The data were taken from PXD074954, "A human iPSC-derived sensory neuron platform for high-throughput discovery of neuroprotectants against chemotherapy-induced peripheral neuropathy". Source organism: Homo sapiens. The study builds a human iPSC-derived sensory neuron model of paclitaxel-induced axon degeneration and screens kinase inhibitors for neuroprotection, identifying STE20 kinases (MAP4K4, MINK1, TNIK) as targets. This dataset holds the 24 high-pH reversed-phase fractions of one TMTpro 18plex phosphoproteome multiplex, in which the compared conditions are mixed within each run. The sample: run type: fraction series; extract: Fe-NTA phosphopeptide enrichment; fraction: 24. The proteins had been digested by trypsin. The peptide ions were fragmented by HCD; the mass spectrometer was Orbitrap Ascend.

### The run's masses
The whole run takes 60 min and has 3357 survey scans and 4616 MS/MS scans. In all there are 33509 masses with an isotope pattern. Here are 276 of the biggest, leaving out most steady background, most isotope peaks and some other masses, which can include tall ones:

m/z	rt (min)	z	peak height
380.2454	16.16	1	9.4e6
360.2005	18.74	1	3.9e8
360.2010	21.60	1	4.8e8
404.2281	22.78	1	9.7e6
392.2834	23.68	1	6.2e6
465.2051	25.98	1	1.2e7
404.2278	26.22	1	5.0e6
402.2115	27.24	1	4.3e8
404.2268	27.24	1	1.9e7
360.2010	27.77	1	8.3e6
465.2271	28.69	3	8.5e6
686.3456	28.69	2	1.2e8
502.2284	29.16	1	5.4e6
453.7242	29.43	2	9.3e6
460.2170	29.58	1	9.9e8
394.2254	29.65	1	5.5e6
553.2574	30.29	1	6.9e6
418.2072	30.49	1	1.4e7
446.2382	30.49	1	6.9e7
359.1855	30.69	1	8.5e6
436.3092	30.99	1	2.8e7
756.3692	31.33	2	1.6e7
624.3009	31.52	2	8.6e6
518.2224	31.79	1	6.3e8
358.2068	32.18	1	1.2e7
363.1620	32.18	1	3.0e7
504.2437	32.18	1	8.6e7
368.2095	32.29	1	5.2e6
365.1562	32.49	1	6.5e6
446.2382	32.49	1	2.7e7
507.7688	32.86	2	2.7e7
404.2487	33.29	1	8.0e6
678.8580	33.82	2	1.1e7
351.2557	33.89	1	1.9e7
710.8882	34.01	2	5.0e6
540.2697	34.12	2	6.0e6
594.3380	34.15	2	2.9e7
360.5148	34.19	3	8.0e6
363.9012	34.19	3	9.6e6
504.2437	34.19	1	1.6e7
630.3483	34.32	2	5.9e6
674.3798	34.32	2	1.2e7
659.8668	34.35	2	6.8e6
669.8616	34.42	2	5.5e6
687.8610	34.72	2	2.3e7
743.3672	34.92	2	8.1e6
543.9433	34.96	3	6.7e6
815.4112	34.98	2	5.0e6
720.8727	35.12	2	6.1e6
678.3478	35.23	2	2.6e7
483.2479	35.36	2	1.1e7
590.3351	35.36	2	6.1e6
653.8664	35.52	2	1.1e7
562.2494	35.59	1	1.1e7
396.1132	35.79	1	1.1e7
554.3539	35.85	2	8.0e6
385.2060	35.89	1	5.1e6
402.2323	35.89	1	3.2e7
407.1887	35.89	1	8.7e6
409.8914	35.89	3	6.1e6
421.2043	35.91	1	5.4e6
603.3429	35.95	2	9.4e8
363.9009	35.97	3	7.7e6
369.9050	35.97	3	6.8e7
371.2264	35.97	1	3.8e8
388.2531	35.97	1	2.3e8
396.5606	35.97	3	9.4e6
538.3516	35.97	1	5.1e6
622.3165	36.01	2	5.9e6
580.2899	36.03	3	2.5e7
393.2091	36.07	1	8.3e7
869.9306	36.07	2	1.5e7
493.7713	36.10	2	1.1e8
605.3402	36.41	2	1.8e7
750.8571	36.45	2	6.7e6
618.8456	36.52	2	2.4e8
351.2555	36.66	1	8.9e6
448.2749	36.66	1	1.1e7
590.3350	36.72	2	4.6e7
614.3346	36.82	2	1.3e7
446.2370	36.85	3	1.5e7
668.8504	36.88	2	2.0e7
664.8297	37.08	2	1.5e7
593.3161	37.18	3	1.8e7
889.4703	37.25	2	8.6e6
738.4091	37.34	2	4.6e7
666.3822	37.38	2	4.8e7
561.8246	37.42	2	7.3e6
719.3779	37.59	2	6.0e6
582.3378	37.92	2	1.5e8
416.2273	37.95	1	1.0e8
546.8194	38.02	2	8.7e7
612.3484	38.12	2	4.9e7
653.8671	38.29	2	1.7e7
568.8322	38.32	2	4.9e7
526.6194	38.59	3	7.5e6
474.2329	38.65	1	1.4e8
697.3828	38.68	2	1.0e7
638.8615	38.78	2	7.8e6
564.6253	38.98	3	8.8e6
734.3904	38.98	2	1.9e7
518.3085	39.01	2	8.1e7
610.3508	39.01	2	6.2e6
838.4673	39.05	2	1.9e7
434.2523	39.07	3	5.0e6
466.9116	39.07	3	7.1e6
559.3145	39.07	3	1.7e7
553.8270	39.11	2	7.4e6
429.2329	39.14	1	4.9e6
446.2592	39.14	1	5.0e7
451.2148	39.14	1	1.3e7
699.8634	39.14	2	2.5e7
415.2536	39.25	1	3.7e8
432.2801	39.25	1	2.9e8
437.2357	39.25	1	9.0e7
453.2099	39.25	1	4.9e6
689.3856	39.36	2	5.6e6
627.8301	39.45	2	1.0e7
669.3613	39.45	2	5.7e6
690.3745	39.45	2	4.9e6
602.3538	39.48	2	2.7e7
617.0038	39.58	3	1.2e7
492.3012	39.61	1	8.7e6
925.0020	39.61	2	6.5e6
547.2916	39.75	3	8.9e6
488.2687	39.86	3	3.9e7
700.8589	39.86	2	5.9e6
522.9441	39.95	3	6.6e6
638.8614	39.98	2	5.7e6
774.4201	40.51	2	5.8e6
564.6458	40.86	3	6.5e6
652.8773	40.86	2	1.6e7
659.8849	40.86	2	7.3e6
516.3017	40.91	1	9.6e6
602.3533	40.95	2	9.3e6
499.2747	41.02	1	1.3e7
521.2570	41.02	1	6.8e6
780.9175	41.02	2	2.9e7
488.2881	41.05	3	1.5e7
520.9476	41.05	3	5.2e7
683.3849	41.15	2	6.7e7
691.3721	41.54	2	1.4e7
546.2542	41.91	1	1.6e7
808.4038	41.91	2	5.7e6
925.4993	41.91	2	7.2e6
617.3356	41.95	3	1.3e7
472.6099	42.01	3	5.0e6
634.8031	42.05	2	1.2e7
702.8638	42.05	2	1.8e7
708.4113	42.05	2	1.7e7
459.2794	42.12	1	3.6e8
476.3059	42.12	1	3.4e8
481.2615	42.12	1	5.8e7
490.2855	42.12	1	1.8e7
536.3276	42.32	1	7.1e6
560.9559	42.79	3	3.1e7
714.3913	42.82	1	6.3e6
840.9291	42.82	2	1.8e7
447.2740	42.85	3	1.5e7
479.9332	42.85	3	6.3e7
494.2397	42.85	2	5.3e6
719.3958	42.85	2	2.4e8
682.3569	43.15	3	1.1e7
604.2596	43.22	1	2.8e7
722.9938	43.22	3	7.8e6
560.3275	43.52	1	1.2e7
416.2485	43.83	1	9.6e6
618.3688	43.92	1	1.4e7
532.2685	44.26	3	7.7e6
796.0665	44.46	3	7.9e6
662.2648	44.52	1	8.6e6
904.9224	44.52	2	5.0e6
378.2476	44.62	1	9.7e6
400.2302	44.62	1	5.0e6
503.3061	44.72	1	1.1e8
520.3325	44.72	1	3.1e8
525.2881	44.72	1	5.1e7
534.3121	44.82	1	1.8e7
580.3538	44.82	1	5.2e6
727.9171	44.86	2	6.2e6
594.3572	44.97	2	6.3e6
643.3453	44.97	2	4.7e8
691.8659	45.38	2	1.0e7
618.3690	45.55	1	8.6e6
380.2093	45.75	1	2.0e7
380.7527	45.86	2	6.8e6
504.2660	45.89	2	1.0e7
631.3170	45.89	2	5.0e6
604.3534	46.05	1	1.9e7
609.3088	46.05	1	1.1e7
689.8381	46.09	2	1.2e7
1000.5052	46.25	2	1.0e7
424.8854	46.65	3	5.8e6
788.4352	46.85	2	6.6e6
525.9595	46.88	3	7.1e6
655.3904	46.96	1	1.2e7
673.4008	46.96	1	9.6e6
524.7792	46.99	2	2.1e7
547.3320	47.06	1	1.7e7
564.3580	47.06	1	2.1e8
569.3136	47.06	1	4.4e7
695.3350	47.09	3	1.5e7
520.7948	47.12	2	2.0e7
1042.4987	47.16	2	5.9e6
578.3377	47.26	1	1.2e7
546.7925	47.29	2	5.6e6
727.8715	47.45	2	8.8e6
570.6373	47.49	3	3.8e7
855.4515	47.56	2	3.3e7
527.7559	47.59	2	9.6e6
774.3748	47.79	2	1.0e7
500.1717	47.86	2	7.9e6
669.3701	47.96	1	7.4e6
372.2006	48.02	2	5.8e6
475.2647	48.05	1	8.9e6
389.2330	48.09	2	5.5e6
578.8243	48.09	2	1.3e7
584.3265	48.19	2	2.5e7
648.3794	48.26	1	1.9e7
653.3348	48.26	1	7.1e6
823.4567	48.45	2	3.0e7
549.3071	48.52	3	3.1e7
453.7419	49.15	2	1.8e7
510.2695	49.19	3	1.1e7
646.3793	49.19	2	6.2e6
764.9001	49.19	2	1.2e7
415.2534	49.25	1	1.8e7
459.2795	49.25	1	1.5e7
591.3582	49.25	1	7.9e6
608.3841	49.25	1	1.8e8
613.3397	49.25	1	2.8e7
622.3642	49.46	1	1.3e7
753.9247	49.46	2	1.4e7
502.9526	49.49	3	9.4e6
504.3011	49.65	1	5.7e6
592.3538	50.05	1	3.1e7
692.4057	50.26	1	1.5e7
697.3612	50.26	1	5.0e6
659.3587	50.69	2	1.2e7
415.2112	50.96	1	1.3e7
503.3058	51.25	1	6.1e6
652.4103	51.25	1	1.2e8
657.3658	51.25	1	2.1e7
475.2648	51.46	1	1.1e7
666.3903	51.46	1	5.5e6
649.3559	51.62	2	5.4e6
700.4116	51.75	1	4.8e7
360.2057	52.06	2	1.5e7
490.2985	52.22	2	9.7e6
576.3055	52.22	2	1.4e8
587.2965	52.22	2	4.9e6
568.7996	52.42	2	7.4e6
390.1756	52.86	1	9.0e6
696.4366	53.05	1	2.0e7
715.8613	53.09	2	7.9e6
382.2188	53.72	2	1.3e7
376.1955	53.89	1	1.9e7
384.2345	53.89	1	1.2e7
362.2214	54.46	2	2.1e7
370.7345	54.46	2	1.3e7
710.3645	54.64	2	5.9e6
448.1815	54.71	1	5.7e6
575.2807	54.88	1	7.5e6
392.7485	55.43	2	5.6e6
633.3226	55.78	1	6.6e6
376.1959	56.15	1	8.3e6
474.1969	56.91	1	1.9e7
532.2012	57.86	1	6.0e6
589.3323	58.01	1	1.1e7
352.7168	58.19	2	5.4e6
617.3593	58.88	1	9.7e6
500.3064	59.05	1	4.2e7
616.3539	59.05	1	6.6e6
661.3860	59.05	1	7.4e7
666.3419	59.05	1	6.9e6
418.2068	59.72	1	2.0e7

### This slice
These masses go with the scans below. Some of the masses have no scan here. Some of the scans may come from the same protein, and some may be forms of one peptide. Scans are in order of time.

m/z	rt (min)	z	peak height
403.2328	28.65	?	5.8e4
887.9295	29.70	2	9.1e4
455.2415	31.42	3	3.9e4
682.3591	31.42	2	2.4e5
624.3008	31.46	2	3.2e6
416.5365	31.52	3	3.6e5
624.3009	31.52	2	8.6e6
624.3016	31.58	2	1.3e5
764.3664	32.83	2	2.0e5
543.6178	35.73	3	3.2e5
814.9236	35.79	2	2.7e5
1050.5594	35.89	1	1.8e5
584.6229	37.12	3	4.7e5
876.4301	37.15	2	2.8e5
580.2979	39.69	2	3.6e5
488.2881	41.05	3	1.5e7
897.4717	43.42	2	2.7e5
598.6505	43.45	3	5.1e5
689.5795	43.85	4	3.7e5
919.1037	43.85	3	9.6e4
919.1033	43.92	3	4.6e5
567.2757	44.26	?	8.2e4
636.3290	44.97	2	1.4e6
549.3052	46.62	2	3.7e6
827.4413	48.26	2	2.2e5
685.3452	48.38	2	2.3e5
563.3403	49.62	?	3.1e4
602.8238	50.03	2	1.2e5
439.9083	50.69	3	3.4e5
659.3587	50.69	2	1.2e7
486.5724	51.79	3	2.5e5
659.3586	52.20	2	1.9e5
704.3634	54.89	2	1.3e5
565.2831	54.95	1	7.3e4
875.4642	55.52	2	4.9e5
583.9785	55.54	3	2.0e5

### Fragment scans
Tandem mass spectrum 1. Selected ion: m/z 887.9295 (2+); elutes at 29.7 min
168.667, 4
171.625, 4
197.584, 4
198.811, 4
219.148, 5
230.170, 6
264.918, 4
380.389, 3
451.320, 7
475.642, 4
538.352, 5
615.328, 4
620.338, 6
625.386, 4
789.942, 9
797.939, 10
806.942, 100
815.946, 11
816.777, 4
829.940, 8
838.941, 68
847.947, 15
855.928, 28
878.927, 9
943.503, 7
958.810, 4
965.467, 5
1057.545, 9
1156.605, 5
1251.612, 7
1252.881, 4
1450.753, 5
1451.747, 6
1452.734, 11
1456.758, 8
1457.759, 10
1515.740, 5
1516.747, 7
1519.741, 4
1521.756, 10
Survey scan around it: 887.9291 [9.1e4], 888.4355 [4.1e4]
Assignments: y1 (451.320); y2 (538.352); b3-H3PO4 (620.338); y3 (625.386); parent-H3PO4^2 (838.941); parent-CH4SO^2 (855.928); parent-H2O^2 (878.927); y7 (943.503); b7-H3PO4 (965.467); y8 (1057.545); y9 (1156.605)
Candidates, best first: {"[TMTpro]-M[Oxidation]S[Phospho]VNSGSSSSK[TMTpro]": "99%"}

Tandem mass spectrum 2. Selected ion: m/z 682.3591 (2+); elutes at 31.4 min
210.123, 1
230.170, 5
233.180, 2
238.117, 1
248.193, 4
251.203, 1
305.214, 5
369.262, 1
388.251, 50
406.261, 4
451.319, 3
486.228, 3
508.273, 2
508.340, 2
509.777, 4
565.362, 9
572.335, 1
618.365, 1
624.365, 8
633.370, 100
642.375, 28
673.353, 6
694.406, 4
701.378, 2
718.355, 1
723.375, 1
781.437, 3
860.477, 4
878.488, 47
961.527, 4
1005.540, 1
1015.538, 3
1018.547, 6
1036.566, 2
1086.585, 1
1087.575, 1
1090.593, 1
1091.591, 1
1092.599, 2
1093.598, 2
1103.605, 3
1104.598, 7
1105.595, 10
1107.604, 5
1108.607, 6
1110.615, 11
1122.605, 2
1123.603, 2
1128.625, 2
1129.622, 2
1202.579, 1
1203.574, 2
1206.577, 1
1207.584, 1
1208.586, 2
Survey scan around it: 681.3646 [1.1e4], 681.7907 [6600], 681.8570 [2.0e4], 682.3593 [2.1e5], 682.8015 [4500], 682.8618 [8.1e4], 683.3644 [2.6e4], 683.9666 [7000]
Assignments: intact tag (305.214); y1 (451.319); b1 (486.228); y2 (508.340); y3 (565.362); b3-H3PO4 (572.335); parent-H3PO4^2 (633.370); parent-H2O^2 (673.353); y4 (694.406); b4-H3PO4 (701.378); y5 (781.437); y6-H2O (860.477); y6 (878.488)
Candidates, best first: {"[TMTpro]-T[Phospho]PSEGGK[TMTpro]": "99%"}

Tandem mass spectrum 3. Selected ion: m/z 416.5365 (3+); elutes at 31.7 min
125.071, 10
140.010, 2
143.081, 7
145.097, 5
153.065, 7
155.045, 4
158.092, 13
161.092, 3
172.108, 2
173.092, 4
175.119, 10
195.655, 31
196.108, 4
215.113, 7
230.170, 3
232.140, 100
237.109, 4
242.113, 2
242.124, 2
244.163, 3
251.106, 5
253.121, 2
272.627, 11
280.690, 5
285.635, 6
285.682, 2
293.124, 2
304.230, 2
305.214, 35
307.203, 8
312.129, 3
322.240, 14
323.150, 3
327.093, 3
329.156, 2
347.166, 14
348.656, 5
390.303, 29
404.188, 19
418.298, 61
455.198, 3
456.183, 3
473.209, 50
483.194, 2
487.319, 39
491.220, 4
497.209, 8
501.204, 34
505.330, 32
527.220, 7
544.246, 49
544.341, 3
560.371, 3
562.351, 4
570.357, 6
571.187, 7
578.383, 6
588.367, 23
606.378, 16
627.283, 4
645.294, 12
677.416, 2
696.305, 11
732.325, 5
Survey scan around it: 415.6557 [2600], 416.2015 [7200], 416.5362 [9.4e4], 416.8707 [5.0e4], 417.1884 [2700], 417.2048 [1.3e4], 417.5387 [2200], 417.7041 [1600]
Assignments: int TA-CO (145.097); y1-NH3 (158.092); int TA (173.092); y1 (175.119); y2-NH3 (215.113); y2 (232.140); y5-H3PO4^2 (237.109); y6-H3PO4^2 (272.627); intact tag (305.214); y7-H3PO4^2 (323.150); y3-H2O (329.156); y3 (347.166); a1 (390.303); y4 (404.188); b1 (418.298); y5-H3PO4 (473.209); b2-H2O (487.319); b2 (505.330); y6-H3PO4 (544.246); y5 (571.187); a3 (578.383); b3-H2O (588.367); b3 (606.378); y7-H3PO4 (645.294); b4 (677.416); y8-H3PO4 (732.325)
Candidates, best first: {"[TMTpro]-ISTAS[Phospho]GDGR": "99%"}

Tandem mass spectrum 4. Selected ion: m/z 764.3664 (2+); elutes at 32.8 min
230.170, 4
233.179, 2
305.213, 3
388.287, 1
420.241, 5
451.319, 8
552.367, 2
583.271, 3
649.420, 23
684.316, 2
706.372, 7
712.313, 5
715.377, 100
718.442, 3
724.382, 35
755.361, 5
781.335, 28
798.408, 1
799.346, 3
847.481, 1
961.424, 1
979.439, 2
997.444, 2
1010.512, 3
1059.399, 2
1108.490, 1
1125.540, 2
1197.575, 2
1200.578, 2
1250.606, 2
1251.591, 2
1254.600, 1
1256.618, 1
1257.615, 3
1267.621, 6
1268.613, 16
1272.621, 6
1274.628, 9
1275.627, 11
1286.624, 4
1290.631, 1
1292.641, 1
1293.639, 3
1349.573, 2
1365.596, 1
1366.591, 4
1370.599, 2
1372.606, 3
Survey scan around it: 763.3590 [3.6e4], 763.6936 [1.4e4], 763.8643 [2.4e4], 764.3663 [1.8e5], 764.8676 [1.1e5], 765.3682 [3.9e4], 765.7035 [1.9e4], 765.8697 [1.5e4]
Assignments: intact tag (305.213); b1 (420.241); y1 (451.319); y2 (552.367); parent-H3PO4^2 (715.377); parent-H2O^2 (755.361); y5 (979.439); y6-H3PO4 (1010.512); b6-H2O (1059.399); y6 (1108.490)
Candidates, best first: {"[TMTpro]-DEEMS[Phospho]TK[TMTpro]": "95%"}

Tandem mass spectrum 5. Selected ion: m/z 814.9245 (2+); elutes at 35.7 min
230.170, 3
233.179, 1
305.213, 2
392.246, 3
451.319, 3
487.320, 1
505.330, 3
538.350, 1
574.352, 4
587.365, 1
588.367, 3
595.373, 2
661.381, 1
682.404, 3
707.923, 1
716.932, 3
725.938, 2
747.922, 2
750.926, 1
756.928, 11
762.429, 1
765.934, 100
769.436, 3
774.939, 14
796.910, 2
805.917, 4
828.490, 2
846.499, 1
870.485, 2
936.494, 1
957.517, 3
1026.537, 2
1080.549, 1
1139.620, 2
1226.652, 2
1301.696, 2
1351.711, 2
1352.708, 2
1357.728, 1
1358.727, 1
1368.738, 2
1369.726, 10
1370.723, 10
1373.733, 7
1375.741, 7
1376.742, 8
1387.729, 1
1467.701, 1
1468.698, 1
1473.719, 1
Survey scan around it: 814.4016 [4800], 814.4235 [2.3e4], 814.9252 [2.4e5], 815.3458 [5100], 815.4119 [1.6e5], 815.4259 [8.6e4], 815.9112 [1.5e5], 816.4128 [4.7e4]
Assignments: intact tag (305.213); b1 (392.246); y1 (451.319); b2-H2O (487.320); b2 (505.330); y2 (538.350); b3-H3PO4 (574.352); y3 (595.373); b4-H3PO4 (661.381); y4 (682.404); b5-H3PO4 (762.429); parent-H3PO4^2 (765.934); y5 (769.436); parent-H2O^2 (805.917); y6 (870.485); b7-H3PO4 (936.494); y7 (957.517); y8-H3PO4 (1026.537); b9-H3PO4 (1080.549); y9-H3PO4 (1139.620)
Candidates, best first: {"[TMTpro]-SLS[Phospho]STSSGSK[TMTpro]": "98%"}

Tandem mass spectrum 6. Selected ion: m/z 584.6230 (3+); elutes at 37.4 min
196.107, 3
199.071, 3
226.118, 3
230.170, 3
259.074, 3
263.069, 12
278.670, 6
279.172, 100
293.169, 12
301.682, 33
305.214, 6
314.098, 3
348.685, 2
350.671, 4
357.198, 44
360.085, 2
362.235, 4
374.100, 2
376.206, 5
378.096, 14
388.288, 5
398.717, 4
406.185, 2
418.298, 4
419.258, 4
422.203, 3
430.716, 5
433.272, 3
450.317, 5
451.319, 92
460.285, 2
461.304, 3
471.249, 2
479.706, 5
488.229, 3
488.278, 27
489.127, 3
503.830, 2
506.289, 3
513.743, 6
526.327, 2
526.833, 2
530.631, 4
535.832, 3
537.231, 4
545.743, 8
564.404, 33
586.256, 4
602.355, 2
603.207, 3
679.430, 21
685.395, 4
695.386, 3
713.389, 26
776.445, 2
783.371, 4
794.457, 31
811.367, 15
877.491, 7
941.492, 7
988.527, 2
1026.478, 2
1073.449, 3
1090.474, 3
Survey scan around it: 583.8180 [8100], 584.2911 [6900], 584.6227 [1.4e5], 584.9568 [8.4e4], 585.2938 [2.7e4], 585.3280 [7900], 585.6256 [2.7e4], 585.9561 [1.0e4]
Assignments: int PQ (226.118); int M[Oxidation]D (263.069); intact tag (305.214); b1 (362.235); int M[Oxidation]DD (378.096); b2 (419.258); y1 (451.319); y5^2 (471.249); b3-H3PO4 (488.278); y2 (564.404); b3 (586.256); int PQM[Oxidation]DD (603.207); y3 (679.430); b5-H3PO4 (713.389); y4-H2O (776.445); a5 (783.371); y4 (794.457); b5 (811.367); y5-CH4SO (877.491); y5 (941.492); b8-H3PO4 (1090.474)
Candidates, best first: {"[TMTpro]-GGS[Phospho]PQM[Oxidation]DDIK[TMTpro]": "99%"}

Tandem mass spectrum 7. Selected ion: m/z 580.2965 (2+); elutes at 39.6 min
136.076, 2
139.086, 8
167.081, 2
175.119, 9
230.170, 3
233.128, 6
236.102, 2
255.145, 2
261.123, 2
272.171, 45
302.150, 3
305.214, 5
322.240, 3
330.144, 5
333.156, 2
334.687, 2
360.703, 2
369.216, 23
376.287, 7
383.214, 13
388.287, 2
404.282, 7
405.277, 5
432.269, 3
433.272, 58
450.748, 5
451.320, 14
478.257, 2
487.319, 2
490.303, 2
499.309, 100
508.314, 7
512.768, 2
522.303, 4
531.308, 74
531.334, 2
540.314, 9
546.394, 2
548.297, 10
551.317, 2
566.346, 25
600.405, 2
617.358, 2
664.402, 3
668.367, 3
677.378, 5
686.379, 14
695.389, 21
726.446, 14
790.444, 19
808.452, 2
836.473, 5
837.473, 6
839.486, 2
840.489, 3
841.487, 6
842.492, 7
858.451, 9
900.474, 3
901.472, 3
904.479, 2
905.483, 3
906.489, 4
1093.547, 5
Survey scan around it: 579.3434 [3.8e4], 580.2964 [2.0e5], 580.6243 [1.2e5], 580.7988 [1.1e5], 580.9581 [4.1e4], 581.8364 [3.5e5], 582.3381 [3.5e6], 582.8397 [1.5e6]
Assignments: y1 (175.119); y2-NH3 (255.145); y2 (272.171); intact tag (305.214); a1 (376.287); b1 (404.282); b2-CH4SO (487.319); parent-H3PO4^2 (531.308); parent-CH4SO^2 (548.297); b2 (551.317); b3-CH4SO (600.405); b3 (664.402); b5-H3PO4 (790.444)
Candidates, best first: {"[TMTpro]-VM[Oxidation]IGS[Phospho]PR": "98%"}

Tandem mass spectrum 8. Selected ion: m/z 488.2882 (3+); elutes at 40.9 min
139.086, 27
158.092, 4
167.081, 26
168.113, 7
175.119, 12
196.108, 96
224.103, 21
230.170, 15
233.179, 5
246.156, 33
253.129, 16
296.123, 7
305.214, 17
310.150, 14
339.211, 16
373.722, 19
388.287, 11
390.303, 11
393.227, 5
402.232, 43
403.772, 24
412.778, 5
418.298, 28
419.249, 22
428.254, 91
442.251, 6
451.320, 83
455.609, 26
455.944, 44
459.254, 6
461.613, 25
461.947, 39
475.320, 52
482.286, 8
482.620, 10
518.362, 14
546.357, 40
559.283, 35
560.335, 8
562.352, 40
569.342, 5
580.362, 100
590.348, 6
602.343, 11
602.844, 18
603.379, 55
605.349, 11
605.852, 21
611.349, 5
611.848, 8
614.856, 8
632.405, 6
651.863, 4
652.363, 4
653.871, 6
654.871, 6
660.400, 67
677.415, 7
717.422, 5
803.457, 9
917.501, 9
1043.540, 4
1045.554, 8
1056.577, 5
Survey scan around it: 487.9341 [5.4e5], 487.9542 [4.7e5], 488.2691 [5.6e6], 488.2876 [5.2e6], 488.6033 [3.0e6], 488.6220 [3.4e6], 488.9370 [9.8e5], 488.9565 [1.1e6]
Assignments: int S[Dehydrated]P-CO (139.086); int S[Dehydrated]P (167.081); int GS[Dehydrated]P (224.103); int S[Dehydrated]PE (296.123); intact tag (305.214); y3^2 (339.211); y4^2 (373.722); a1 (390.303); y5-H2O^2 (393.227); y5^2 (402.232); b1 (418.298); y1 (451.320); y7^2 (459.254); b2 (475.320); parent-H2O^3 (482.286); parent-H2O^3 M+1 (482.620); a3 (518.362); b3 (546.357); y2-H2O (562.352); y2 (580.362); b4 (603.379); a5 (632.405); b5 (660.400); y3 (677.415); b6 (717.422); y5 (803.457); y7 (917.501); y9 (1045.554)
Candidates, best first: {"[TMTpro]-LGAGGGS[Dehydrated]PEK[TMTpro]": "90%"}

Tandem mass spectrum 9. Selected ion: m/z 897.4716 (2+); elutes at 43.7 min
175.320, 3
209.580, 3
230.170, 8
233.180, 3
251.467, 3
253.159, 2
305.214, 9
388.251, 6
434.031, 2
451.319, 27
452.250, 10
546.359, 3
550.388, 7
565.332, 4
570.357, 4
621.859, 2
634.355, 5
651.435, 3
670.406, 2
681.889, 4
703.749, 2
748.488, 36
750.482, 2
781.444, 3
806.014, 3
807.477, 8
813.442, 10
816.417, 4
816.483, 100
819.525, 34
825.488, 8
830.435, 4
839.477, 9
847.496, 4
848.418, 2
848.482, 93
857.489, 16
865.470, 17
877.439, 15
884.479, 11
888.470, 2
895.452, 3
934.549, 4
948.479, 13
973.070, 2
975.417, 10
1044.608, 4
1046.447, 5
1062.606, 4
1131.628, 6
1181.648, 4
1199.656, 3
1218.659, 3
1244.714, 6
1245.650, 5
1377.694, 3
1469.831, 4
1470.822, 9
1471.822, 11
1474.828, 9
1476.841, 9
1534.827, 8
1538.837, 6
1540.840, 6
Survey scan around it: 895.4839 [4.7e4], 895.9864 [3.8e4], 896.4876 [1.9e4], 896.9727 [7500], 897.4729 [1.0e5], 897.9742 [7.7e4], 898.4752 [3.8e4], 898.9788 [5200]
Assignments: intact tag (305.214); y1 (451.319); b1 (452.250); y2 (550.388); b2 (565.332); b3-H3PO4 (634.355); y3 (651.435); y4 (748.488); y5 (819.525); parent-H3PO4^2 (848.482); parent-CH4SO^2 (865.470); b5-H3PO4 (877.439); parent-H2O^2 (888.470); y6 (934.549); b6-H3PO4 (948.479); b5 (975.417); y7-H2O (1044.608); b6 (1046.447); y7 (1062.606); y8-H3PO4 (1131.628); y9-H3PO4 (1244.714); b9-H3PO4 (1245.650)
Candidates, best first: {"[TMTpro]-M[Oxidation]LS[Phospho]QDAPTVK[TMTpro]": "99%"}

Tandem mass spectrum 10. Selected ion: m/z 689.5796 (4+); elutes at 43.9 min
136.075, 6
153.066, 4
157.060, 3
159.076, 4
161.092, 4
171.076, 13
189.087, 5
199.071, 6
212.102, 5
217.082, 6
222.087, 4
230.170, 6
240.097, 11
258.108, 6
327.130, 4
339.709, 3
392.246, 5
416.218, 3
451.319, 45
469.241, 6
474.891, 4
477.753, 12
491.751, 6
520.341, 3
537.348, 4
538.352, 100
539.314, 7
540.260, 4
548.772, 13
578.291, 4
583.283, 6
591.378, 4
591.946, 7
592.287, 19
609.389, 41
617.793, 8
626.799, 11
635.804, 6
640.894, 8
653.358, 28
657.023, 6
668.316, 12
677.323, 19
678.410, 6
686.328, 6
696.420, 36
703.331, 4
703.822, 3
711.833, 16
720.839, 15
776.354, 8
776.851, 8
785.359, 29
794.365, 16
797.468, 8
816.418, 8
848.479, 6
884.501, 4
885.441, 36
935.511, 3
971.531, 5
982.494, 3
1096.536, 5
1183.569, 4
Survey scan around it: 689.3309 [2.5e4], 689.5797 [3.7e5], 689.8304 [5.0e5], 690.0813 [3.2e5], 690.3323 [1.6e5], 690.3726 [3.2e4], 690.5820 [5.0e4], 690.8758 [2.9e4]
Assignments: imm. Y (136.075); int SA (159.076); int ST-CO (161.092); int ST-H2O (171.076); int ST (189.087); int SE-H2O (199.071); int PN (212.102); int SE (217.082); y4-H2O^2 (339.709); b1 (392.246); y1 (451.319); y7-NH3^2 (477.753); y2-H2O (520.341); y2 (538.352); b2 (539.314); y3-H2O (591.378); y3 (609.389); b3 (653.358); y4-H2O (678.410); y4 (696.420); y5 (797.468); b4 (816.418); y6 (884.501); b5-H3PO4 (885.441); y7 (971.531); b6-H3PO4 (982.494); b7-H3PO4 (1096.536); b8-H3PO4 (1183.569)
Candidates, best first: {"[TMTpro]-SFNYS[Phospho]PNSSTSEVSSTSASK[TMTpro]": "99%"}

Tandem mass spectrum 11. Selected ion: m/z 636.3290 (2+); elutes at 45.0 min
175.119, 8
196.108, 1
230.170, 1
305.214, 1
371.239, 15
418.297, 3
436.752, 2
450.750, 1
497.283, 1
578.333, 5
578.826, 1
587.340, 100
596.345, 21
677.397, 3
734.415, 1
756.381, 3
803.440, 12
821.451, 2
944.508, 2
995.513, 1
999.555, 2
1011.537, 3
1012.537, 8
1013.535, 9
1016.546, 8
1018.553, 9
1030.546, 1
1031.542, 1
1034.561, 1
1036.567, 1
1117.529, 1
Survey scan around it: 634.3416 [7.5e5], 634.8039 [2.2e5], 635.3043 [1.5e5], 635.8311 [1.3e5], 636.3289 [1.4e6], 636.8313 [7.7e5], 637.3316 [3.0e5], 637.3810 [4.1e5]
Assignments: y1 (175.119); intact tag (305.214); y3 (371.239); b1 (418.297); y5-H3PO4 (497.283); b2 (578.333); parent-H3PO4^2 (587.340); y6-H3PO4 (596.345); b3 (677.397); b4 (734.415); y7-H3PO4 (756.381); b5-H3PO4 (803.440); b7-H3PO4 (999.555)
Candidates, best first: {"[TMTpro]-LC[Carbamidomethyl]VGS[Phospho]PVR": "99%"}

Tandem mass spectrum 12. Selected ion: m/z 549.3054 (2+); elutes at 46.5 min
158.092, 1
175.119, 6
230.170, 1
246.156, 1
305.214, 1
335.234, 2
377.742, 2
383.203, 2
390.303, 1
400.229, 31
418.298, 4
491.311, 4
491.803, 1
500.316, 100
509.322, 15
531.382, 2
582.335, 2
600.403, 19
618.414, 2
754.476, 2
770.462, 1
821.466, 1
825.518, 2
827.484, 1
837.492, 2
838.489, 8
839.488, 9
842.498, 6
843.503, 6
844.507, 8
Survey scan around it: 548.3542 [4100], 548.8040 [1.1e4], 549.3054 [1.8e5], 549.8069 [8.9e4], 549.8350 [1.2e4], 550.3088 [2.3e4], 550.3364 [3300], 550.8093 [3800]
Assignments: y1-NH3 (158.092); y1 (175.119); y2 (246.156); intact tag (305.214); y4-NH3 (383.203); a1 (390.303); y4 (400.229); b1 (418.298); parent-H3PO4^2 (500.316); b2 (531.382); y6-H3PO4 (582.335); b3-H3PO4 (600.403); b5-H3PO4 (754.476); b6-H3PO4 (825.518)
Candidates, best first: {"[TMTpro]-LLS[Phospho]PGAR": "99%"}

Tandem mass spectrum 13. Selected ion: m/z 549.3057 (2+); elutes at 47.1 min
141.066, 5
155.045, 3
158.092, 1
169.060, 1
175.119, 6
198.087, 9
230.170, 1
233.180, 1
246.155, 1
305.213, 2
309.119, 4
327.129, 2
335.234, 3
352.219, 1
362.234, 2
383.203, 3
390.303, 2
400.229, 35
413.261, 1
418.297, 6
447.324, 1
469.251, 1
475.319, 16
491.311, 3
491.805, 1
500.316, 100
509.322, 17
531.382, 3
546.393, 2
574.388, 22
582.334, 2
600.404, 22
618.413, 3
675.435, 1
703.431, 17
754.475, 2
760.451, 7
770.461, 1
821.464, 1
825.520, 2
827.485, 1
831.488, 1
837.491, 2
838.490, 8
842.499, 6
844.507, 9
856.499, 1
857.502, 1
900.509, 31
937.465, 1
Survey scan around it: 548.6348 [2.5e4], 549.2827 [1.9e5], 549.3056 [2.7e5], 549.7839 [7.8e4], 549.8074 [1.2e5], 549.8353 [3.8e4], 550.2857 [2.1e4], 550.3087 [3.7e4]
Same precursor as scan 12. The peaks in common include that scan's b1, b2, y1, y2 and y4.
Assignments: y1-NH3 (158.092); y1 (175.119); y2 (246.155); intact tag (305.213); y4-NH3 (383.203); a1 (390.303); y4 (400.229); b1 (418.297); y5-H3PO4 (469.251); parent-H3PO4^2 (500.316); b2 (531.382); y6-H3PO4 (582.334); b3-H3PO4 (600.404); b5-H3PO4 (754.475); b6-H3PO4 (825.520)
Candidates, best first: {"[TMTpro]-LLS[Phospho]PGAR": "99%"}

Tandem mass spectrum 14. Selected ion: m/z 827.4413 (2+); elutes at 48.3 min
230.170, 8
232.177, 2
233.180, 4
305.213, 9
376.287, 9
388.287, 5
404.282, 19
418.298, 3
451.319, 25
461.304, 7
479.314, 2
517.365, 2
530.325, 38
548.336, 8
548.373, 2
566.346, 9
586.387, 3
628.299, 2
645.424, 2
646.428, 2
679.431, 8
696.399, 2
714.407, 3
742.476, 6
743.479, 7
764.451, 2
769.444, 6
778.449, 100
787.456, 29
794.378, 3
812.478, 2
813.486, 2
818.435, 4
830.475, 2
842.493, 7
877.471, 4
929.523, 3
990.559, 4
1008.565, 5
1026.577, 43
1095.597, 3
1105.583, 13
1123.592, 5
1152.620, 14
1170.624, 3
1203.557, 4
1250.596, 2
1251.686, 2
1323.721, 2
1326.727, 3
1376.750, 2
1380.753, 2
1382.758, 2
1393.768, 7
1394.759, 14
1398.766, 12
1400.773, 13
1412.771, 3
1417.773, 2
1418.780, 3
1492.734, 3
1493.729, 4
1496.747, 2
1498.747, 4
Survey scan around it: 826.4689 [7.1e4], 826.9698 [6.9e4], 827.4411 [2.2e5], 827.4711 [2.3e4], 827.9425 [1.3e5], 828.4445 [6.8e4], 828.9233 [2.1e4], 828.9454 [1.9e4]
Assignments: intact tag (305.213); a1 (376.287); b1 (404.282); y1 (451.319); b2 (461.304); b3-H3PO4 (530.325); y2-H2O (548.336); y2 (566.346); b3 (628.299); y3 (679.431); b5-H3PO4 (714.407); parent-H3PO4^2 (778.449); b5-H2O (794.378); parent-H2O^2 (818.435); y4 (842.493); b6-H3PO4 (877.471); y5 (929.523); b7-H3PO4 (990.559); y6-H2O (1008.565); y6 (1026.577); y7-H3PO4 (1095.597); b8-H3PO4 (1105.583); y8-H3PO4 (1152.620); b8 (1203.557); y8 (1250.596)
Candidates, best first: {"[TMTpro]-VGS[Phospho]PSYLDK[TMTpro]": "99%"}

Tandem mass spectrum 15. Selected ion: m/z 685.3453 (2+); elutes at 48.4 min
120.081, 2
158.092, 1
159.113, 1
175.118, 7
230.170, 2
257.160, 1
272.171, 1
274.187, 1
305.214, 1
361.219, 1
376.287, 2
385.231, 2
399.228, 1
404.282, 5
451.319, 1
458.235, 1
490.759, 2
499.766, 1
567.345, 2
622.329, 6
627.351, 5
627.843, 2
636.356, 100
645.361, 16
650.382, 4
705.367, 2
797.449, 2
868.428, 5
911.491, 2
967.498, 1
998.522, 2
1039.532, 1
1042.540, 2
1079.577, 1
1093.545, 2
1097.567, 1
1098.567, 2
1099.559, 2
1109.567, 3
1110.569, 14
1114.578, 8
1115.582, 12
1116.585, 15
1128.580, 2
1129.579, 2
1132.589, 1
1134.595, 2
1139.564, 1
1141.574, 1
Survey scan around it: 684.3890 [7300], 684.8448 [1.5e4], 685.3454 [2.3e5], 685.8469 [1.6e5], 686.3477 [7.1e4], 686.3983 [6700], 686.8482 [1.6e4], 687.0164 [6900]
Assignments: imm. F (120.081); y1-NH3 (158.092); y1 (175.118); y2-NH3 (257.160); y2 (274.187); intact tag (305.214); y3 (361.219); a1 (376.287); b1 (404.282); y4-NH3 (458.235); b2 (567.345); y5 (622.329); parent-H3PO4^2 (636.356); b3-H3PO4 (650.382); y6-H3PO4 (705.367); b4-H3PO4 (797.449); y7-H3PO4 (868.428); b5-H3PO4 (911.491); b6-H3PO4 (998.522)
Candidates, best first: {"[TMTpro]-VYT[Phospho]FNSVR": "99%"}

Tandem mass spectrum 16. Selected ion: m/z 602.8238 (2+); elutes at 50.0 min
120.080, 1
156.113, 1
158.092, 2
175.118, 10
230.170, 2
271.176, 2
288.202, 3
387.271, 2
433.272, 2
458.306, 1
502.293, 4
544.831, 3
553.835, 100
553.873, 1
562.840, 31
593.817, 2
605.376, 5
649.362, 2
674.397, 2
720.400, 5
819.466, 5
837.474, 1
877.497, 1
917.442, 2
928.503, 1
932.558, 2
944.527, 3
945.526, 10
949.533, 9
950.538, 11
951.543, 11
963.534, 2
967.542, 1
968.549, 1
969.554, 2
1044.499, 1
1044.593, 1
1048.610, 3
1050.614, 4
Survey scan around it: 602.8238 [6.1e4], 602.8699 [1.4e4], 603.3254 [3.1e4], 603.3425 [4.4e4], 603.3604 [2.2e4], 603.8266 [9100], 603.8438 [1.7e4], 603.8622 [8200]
Assignments: imm. F (120.080); y1-NH3 (158.092); y1 (175.118); y2-NH3 (271.176); y2 (288.202); y3 (387.271); b1 (433.272); y4 (458.306); b2-H3PO4 (502.293); parent-H3PO4^2 (553.835); parent-H2O^2 (593.817); y5 (605.376); b3-H3PO4 (649.362); y6-H3PO4 (674.397); b4-H3PO4 (720.400); b5-H3PO4 (819.466); b5 (917.442); b6-H3PO4 (932.558)
Candidates, best first: {"[TMTpro]-QS[Phospho]FAVLR": "99%"}

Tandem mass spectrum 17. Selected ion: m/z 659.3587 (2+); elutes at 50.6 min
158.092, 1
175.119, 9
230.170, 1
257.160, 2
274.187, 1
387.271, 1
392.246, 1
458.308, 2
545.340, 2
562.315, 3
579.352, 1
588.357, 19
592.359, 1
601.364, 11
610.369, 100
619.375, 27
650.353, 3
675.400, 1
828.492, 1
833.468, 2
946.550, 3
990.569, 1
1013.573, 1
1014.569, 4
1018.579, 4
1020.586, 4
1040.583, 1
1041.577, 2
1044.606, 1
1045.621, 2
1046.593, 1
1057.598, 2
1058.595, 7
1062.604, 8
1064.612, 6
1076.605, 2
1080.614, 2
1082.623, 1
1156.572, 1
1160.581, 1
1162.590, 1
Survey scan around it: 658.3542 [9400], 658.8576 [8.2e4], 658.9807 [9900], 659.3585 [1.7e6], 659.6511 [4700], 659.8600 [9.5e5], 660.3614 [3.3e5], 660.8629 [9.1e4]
Assignments: y1-NH3 (158.092); y1 (175.119); y2-NH3 (257.160); y2 (274.187); y3 (387.271); b1 (392.246); y4 (458.308); y5 (545.340); b3-H3PO4 (562.315); parent-H3PO4^2 (610.369); parent-H2O^2 (650.353); b4-H3PO4 (675.400); y8-H3PO4 (828.492); b6-H3PO4 (833.468); b7-H3PO4 (946.550); b8-H3PO4 (1045.621)
Candidates, best first: {"[TMTpro]-STS[Phospho]LSALVR": "60%", "[TMTpro]-ST[Phospho]SLSALVR": "35%"}

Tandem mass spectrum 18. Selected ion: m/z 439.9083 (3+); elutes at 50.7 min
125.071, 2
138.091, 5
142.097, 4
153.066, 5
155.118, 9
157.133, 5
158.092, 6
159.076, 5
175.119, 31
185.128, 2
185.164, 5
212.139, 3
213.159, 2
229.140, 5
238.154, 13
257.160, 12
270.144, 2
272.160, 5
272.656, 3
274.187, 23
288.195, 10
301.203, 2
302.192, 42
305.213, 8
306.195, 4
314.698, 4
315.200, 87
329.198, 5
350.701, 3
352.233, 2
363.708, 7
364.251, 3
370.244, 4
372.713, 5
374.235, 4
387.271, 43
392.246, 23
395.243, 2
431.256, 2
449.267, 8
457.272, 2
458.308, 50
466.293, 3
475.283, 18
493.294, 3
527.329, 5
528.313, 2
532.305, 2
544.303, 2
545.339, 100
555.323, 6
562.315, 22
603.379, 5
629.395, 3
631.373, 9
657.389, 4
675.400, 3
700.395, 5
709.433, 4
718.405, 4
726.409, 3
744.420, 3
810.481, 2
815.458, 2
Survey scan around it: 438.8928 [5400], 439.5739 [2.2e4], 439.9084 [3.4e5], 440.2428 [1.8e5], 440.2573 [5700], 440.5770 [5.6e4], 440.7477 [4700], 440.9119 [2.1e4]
Assignments: int AL-CO (157.133); y1-NH3 (158.092); int SA (159.076); y1 (175.119); int AL (185.128); int LV-CO (185.164); int LV (213.159); y2-NH3 (257.160); int LSA (272.160); y2 (274.187); intact tag (305.213); a1 (364.251); y3-NH3 (370.244); y3 (387.271); b1 (392.246); y4 (458.308); b2-H2O (475.283); b2 (493.294); y5-H2O (527.329); y5-NH3 (528.313); y5 (545.339); b3-H3PO4 (562.315); b4-H3PO4 (675.400)
Candidates, best first: {"[TMTpro]-STS[Phospho]LSALVR": "95%"}

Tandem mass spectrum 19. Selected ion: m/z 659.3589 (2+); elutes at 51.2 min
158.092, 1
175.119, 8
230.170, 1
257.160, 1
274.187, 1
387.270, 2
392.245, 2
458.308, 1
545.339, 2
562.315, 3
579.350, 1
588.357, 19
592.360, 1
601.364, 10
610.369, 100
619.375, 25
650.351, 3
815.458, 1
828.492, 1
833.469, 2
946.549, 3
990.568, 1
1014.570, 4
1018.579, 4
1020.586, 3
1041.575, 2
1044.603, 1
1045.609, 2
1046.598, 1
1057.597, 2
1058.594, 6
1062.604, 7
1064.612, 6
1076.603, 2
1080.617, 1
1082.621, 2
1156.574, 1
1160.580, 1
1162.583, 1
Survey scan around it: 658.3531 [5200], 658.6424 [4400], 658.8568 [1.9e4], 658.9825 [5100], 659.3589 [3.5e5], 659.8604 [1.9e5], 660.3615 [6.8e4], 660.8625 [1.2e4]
Same neutral mass as scan 18, in a different charge state and at about the same time. Recurring here: scan 18's b1, y1, y2, y3, y4 and y5.
Assignments: y1-NH3 (158.092); y1 (175.119); y2-NH3 (257.160); y2 (274.187); y3 (387.270); b1 (392.245); y4 (458.308); y5 (545.339); b3-H3PO4 (562.315); parent-H3PO4^2 (610.369); parent-H2O^2 (650.351); y8-H3PO4 (828.492); b6-H3PO4 (833.469); b7-H3PO4 (946.549); b8-H3PO4 (1045.609)
Candidates, best first: {"[TMTpro]-STS[Phospho]LSALVR": "55%", "[TMTpro]-ST[Phospho]SLSALVR": "40%"}

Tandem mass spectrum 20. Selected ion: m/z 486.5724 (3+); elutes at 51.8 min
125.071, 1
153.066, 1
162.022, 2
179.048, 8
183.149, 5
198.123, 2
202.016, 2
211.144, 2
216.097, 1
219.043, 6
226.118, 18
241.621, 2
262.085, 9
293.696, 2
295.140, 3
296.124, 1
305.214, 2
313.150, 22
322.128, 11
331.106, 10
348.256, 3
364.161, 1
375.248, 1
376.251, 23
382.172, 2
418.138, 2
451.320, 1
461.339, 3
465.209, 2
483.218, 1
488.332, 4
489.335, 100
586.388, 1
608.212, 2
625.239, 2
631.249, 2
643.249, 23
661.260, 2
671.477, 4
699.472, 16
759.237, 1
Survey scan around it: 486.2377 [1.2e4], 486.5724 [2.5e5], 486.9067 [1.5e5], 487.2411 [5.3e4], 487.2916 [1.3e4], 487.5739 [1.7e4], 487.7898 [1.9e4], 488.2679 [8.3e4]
Assignments: y1 (179.048); int LP-CO (183.149); int PQ-CO (198.123); int LP (211.144); int QS (216.097); int PQ (226.118); y2-H2O (262.085); int PQS-H2O (295.140); intact tag (305.214); int PQS (313.150); a1 (348.256); b1 (376.251); a2 (461.339); b2 (489.335); b3 (586.388); y6-H3PO4 (661.260); a4 (671.477); b4 (699.472); y6 (759.237)
Candidates, best first: {"[TMTpro]-ALPLPQSS[Phospho]TC[Carbamidomethyl]": "35%", "[TMTpro]-ALPLPQS[Phospho]STC[Carbamidomethyl]": "30%", "[TMTpro]-ALPLPQSST[Phospho]C[Carbamidomethyl]": "30%"}

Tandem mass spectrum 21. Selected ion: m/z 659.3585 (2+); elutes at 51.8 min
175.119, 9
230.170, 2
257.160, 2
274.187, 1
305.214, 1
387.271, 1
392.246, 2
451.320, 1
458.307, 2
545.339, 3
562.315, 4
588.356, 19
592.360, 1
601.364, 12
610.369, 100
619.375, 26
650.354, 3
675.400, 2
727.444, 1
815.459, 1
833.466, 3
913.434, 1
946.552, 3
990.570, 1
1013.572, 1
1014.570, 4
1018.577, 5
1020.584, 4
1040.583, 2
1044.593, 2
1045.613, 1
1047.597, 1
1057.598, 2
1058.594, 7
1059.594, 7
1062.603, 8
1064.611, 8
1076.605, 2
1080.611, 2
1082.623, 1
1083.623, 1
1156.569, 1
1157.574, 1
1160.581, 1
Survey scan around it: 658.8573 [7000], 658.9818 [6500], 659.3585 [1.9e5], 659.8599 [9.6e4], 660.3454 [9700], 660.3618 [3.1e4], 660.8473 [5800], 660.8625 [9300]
The same neutral mass as scan 18, in a different charge state. Recurring here: scan 18's b1, y1, y2, y3, y4 and y5.
Assignments: y1 (175.119); y2-NH3 (257.160); y2 (274.187); intact tag (305.214); y3 (387.271); b1 (392.246); y4 (458.307); y5 (545.339); b3-H3PO4 (562.315); parent-H3PO4^2 (610.369); parent-H2O^2 (650.354); b4-H3PO4 (675.400); y7-H3PO4 (727.444); b6-H3PO4 (833.466); b6-H2O (913.434); b7-H3PO4 (946.552); b8-H3PO4 (1045.613)
Candidates, best first: {"[TMTpro]-STS[Phospho]LSALVR": "85%", "[TMTpro]-ST[Phospho]SLSALVR": "10%"}

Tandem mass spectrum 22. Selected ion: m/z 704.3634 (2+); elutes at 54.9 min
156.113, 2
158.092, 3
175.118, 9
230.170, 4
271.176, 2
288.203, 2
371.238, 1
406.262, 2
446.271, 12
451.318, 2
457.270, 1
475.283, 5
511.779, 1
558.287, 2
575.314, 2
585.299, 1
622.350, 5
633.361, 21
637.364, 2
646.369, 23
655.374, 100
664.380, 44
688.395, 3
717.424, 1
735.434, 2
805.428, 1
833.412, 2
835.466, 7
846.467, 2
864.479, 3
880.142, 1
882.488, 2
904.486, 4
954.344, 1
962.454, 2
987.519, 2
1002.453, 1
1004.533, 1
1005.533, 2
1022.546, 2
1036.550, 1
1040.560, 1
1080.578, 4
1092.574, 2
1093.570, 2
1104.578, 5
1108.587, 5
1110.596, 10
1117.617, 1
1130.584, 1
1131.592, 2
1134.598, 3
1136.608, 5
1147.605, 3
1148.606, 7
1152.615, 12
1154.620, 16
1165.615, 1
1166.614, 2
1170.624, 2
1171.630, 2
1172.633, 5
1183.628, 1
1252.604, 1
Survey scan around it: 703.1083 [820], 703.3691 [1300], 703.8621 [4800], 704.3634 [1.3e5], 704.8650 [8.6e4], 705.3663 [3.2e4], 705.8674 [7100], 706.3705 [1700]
Assignments: y1-NH3 (158.092); y1 (175.118); y2-NH3 (271.176); y2 (288.203); y3-H2O (371.238); b1 (406.262); y4 (446.271); b2-H3PO4 (475.283); y5-NH3 (558.287); y5 (575.314); b3-H3PO4 (622.350); parent-H3PO4^2 (655.374); y6 (688.395); b4-H3PO4 (735.434); b4 (833.412); y7 (835.466); b5-H3PO4 (864.479); y8-H3PO4 (904.486); b5 (962.454); b7-H3PO4 (1022.546)
Candidates, best first: {"[TMTpro]-TS[Phospho]FLEGTLR": "99%"}

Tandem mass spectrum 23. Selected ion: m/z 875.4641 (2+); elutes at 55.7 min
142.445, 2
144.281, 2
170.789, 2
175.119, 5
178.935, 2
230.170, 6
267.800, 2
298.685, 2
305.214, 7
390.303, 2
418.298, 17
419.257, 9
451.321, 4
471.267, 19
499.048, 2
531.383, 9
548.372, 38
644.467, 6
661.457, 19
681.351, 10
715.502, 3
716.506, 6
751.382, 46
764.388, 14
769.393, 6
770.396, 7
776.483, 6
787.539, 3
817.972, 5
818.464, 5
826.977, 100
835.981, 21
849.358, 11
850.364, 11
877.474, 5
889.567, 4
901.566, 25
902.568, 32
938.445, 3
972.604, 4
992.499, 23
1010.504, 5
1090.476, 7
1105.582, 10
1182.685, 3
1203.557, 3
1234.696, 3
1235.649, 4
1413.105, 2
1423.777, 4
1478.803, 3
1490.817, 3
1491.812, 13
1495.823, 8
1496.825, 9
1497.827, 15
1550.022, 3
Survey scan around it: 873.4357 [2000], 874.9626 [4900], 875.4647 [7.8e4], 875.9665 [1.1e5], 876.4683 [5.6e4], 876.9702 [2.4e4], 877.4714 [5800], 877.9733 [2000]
Assignments: y1 (175.119); intact tag (305.214); a1 (390.303); b1 (418.298); y4 (471.267); b2 (531.383); b3 (644.467); b4 (715.502); y8-H3PO4 (751.382); y8 (849.358); y8 M+1 (850.364); b6 (901.566)
Candidates, best first: {"[TMTpro]-LLLAADPGGS[Phospho]PAQR": "99%"}

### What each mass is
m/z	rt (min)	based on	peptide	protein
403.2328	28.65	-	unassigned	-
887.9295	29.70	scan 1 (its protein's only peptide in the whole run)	[TMTpro]-M[Oxidation]S[Phospho]VNSGSSSSK[TMTpro]	STAG1 (rests on one peptide)
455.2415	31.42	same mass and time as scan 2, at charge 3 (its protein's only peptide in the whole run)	[TMTpro]-T[Phospho]PSEGGK[TMTpro]	HSD17B4 (rests on one peptide)
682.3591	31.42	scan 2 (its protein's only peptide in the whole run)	[TMTpro]-T[Phospho]PSEGGK[TMTpro]	HSD17B4 (rests on one peptide)
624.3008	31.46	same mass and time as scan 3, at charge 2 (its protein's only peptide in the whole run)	[TMTpro]-ISTAS[Phospho]GDGR	GNAS (rests on one peptide)
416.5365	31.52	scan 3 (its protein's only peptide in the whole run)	[TMTpro]-ISTAS[Phospho]GDGR	GNAS (rests on one peptide)
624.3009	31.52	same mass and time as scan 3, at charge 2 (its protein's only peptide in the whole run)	[TMTpro]-ISTAS[Phospho]GDGR	GNAS (rests on one peptide)
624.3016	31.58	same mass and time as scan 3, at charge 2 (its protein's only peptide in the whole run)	[TMTpro]-ISTAS[Phospho]GDGR	GNAS (rests on one peptide)
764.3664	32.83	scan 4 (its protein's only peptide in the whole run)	[TMTpro]-DEEMS[Phospho]TK[TMTpro]	CHRNB1 (rests on one peptide)
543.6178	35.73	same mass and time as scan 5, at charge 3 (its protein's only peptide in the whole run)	[TMTpro]-SLS[Phospho]STSSGSK[TMTpro]	MCC (rests on one peptide)
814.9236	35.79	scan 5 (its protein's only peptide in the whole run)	[TMTpro]-SLS[Phospho]STSSGSK[TMTpro]	MCC (rests on one peptide)
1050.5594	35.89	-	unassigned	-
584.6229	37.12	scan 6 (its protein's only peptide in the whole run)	[TMTpro]-GGS[Phospho]PQM[Oxidation]DDIK[TMTpro]	EIF2B5 (rests on one peptide)
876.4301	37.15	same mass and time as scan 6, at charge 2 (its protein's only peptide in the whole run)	[TMTpro]-GGS[Phospho]PQM[Oxidation]DDIK[TMTpro]	EIF2B5 (rests on one peptide)
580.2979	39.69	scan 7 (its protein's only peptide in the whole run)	[TMTpro]-VM[Oxidation]IGS[Phospho]PR	ZBTB5 (rests on one peptide)
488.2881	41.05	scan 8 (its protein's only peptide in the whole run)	[TMTpro]-LGAGGGS[Dehydrated]PEK[TMTpro]	STUB1 (rests on one peptide)
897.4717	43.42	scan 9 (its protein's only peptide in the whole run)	[TMTpro]-M[Oxidation]LS[Phospho]QDAPTVK[TMTpro]	NBN (rests on one peptide)
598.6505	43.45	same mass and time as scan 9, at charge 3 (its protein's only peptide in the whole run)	[TMTpro]-M[Oxidation]LS[Phospho]QDAPTVK[TMTpro]	NBN (rests on one peptide)
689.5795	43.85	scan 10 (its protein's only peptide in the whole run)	[TMTpro]-SFNYS[Phospho]PNSSTSEVSSTSASK[TMTpro]	RPRD2 (rests on one peptide)
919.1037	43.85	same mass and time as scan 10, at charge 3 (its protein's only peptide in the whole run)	[TMTpro]-SFNYS[Phospho]PNSSTSEVSSTSASK[TMTpro]	RPRD2 (rests on one peptide)
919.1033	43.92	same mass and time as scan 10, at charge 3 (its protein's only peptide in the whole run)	[TMTpro]-SFNYS[Phospho]PNSSTSEVSSTSASK[TMTpro]	RPRD2 (rests on one peptide)
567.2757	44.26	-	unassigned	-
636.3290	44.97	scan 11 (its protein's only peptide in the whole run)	[TMTpro]-LC[Carbamidomethyl]VGS[Phospho]PVR	HUWE1 (rests on one peptide)
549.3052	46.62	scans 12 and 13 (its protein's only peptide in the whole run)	[TMTpro]-LLS[Phospho]PGAR	COMT (rests on one peptide)
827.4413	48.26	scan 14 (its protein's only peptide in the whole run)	[TMTpro]-VGS[Phospho]PSYLDK[TMTpro]	MAPK4 (rests on one peptide)
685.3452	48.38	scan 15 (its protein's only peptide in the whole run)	[TMTpro]-VYT[Phospho]FNSVR	ATP2B1 (or a close relative) (rests on one peptide)
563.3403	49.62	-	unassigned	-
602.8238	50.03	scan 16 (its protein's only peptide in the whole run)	[TMTpro]-QS[Phospho]FAVLR	SSH3 (rests on one peptide)
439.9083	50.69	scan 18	[TMTpro]-STS[Phospho]LSALVR	DENND4C
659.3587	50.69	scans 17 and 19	[TMTpro]-STS[Phospho]LSALVR (site uncertain)	DENND4C
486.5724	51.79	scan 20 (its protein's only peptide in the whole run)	[TMTpro]-ALPLPQSS[Phospho]TC[Carbamidomethyl] (site uncertain)	IGF1R (rests on one peptide)
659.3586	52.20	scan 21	[TMTpro]-STS[Phospho]LSALVR (site uncertain)	DENND4C
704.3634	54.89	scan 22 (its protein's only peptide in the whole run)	[TMTpro]-TS[Phospho]FLEGTLR	MYO10 (rests on one peptide)
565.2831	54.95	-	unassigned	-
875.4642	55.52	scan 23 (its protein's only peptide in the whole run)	[TMTpro]-LLLAADPGGS[Phospho]PAQR	ATAT1 (rests on one peptide)
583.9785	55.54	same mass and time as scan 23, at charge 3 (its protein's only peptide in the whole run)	[TMTpro]-LLLAADPGGS[Phospho]PAQR	ATAT1 (rests on one peptide)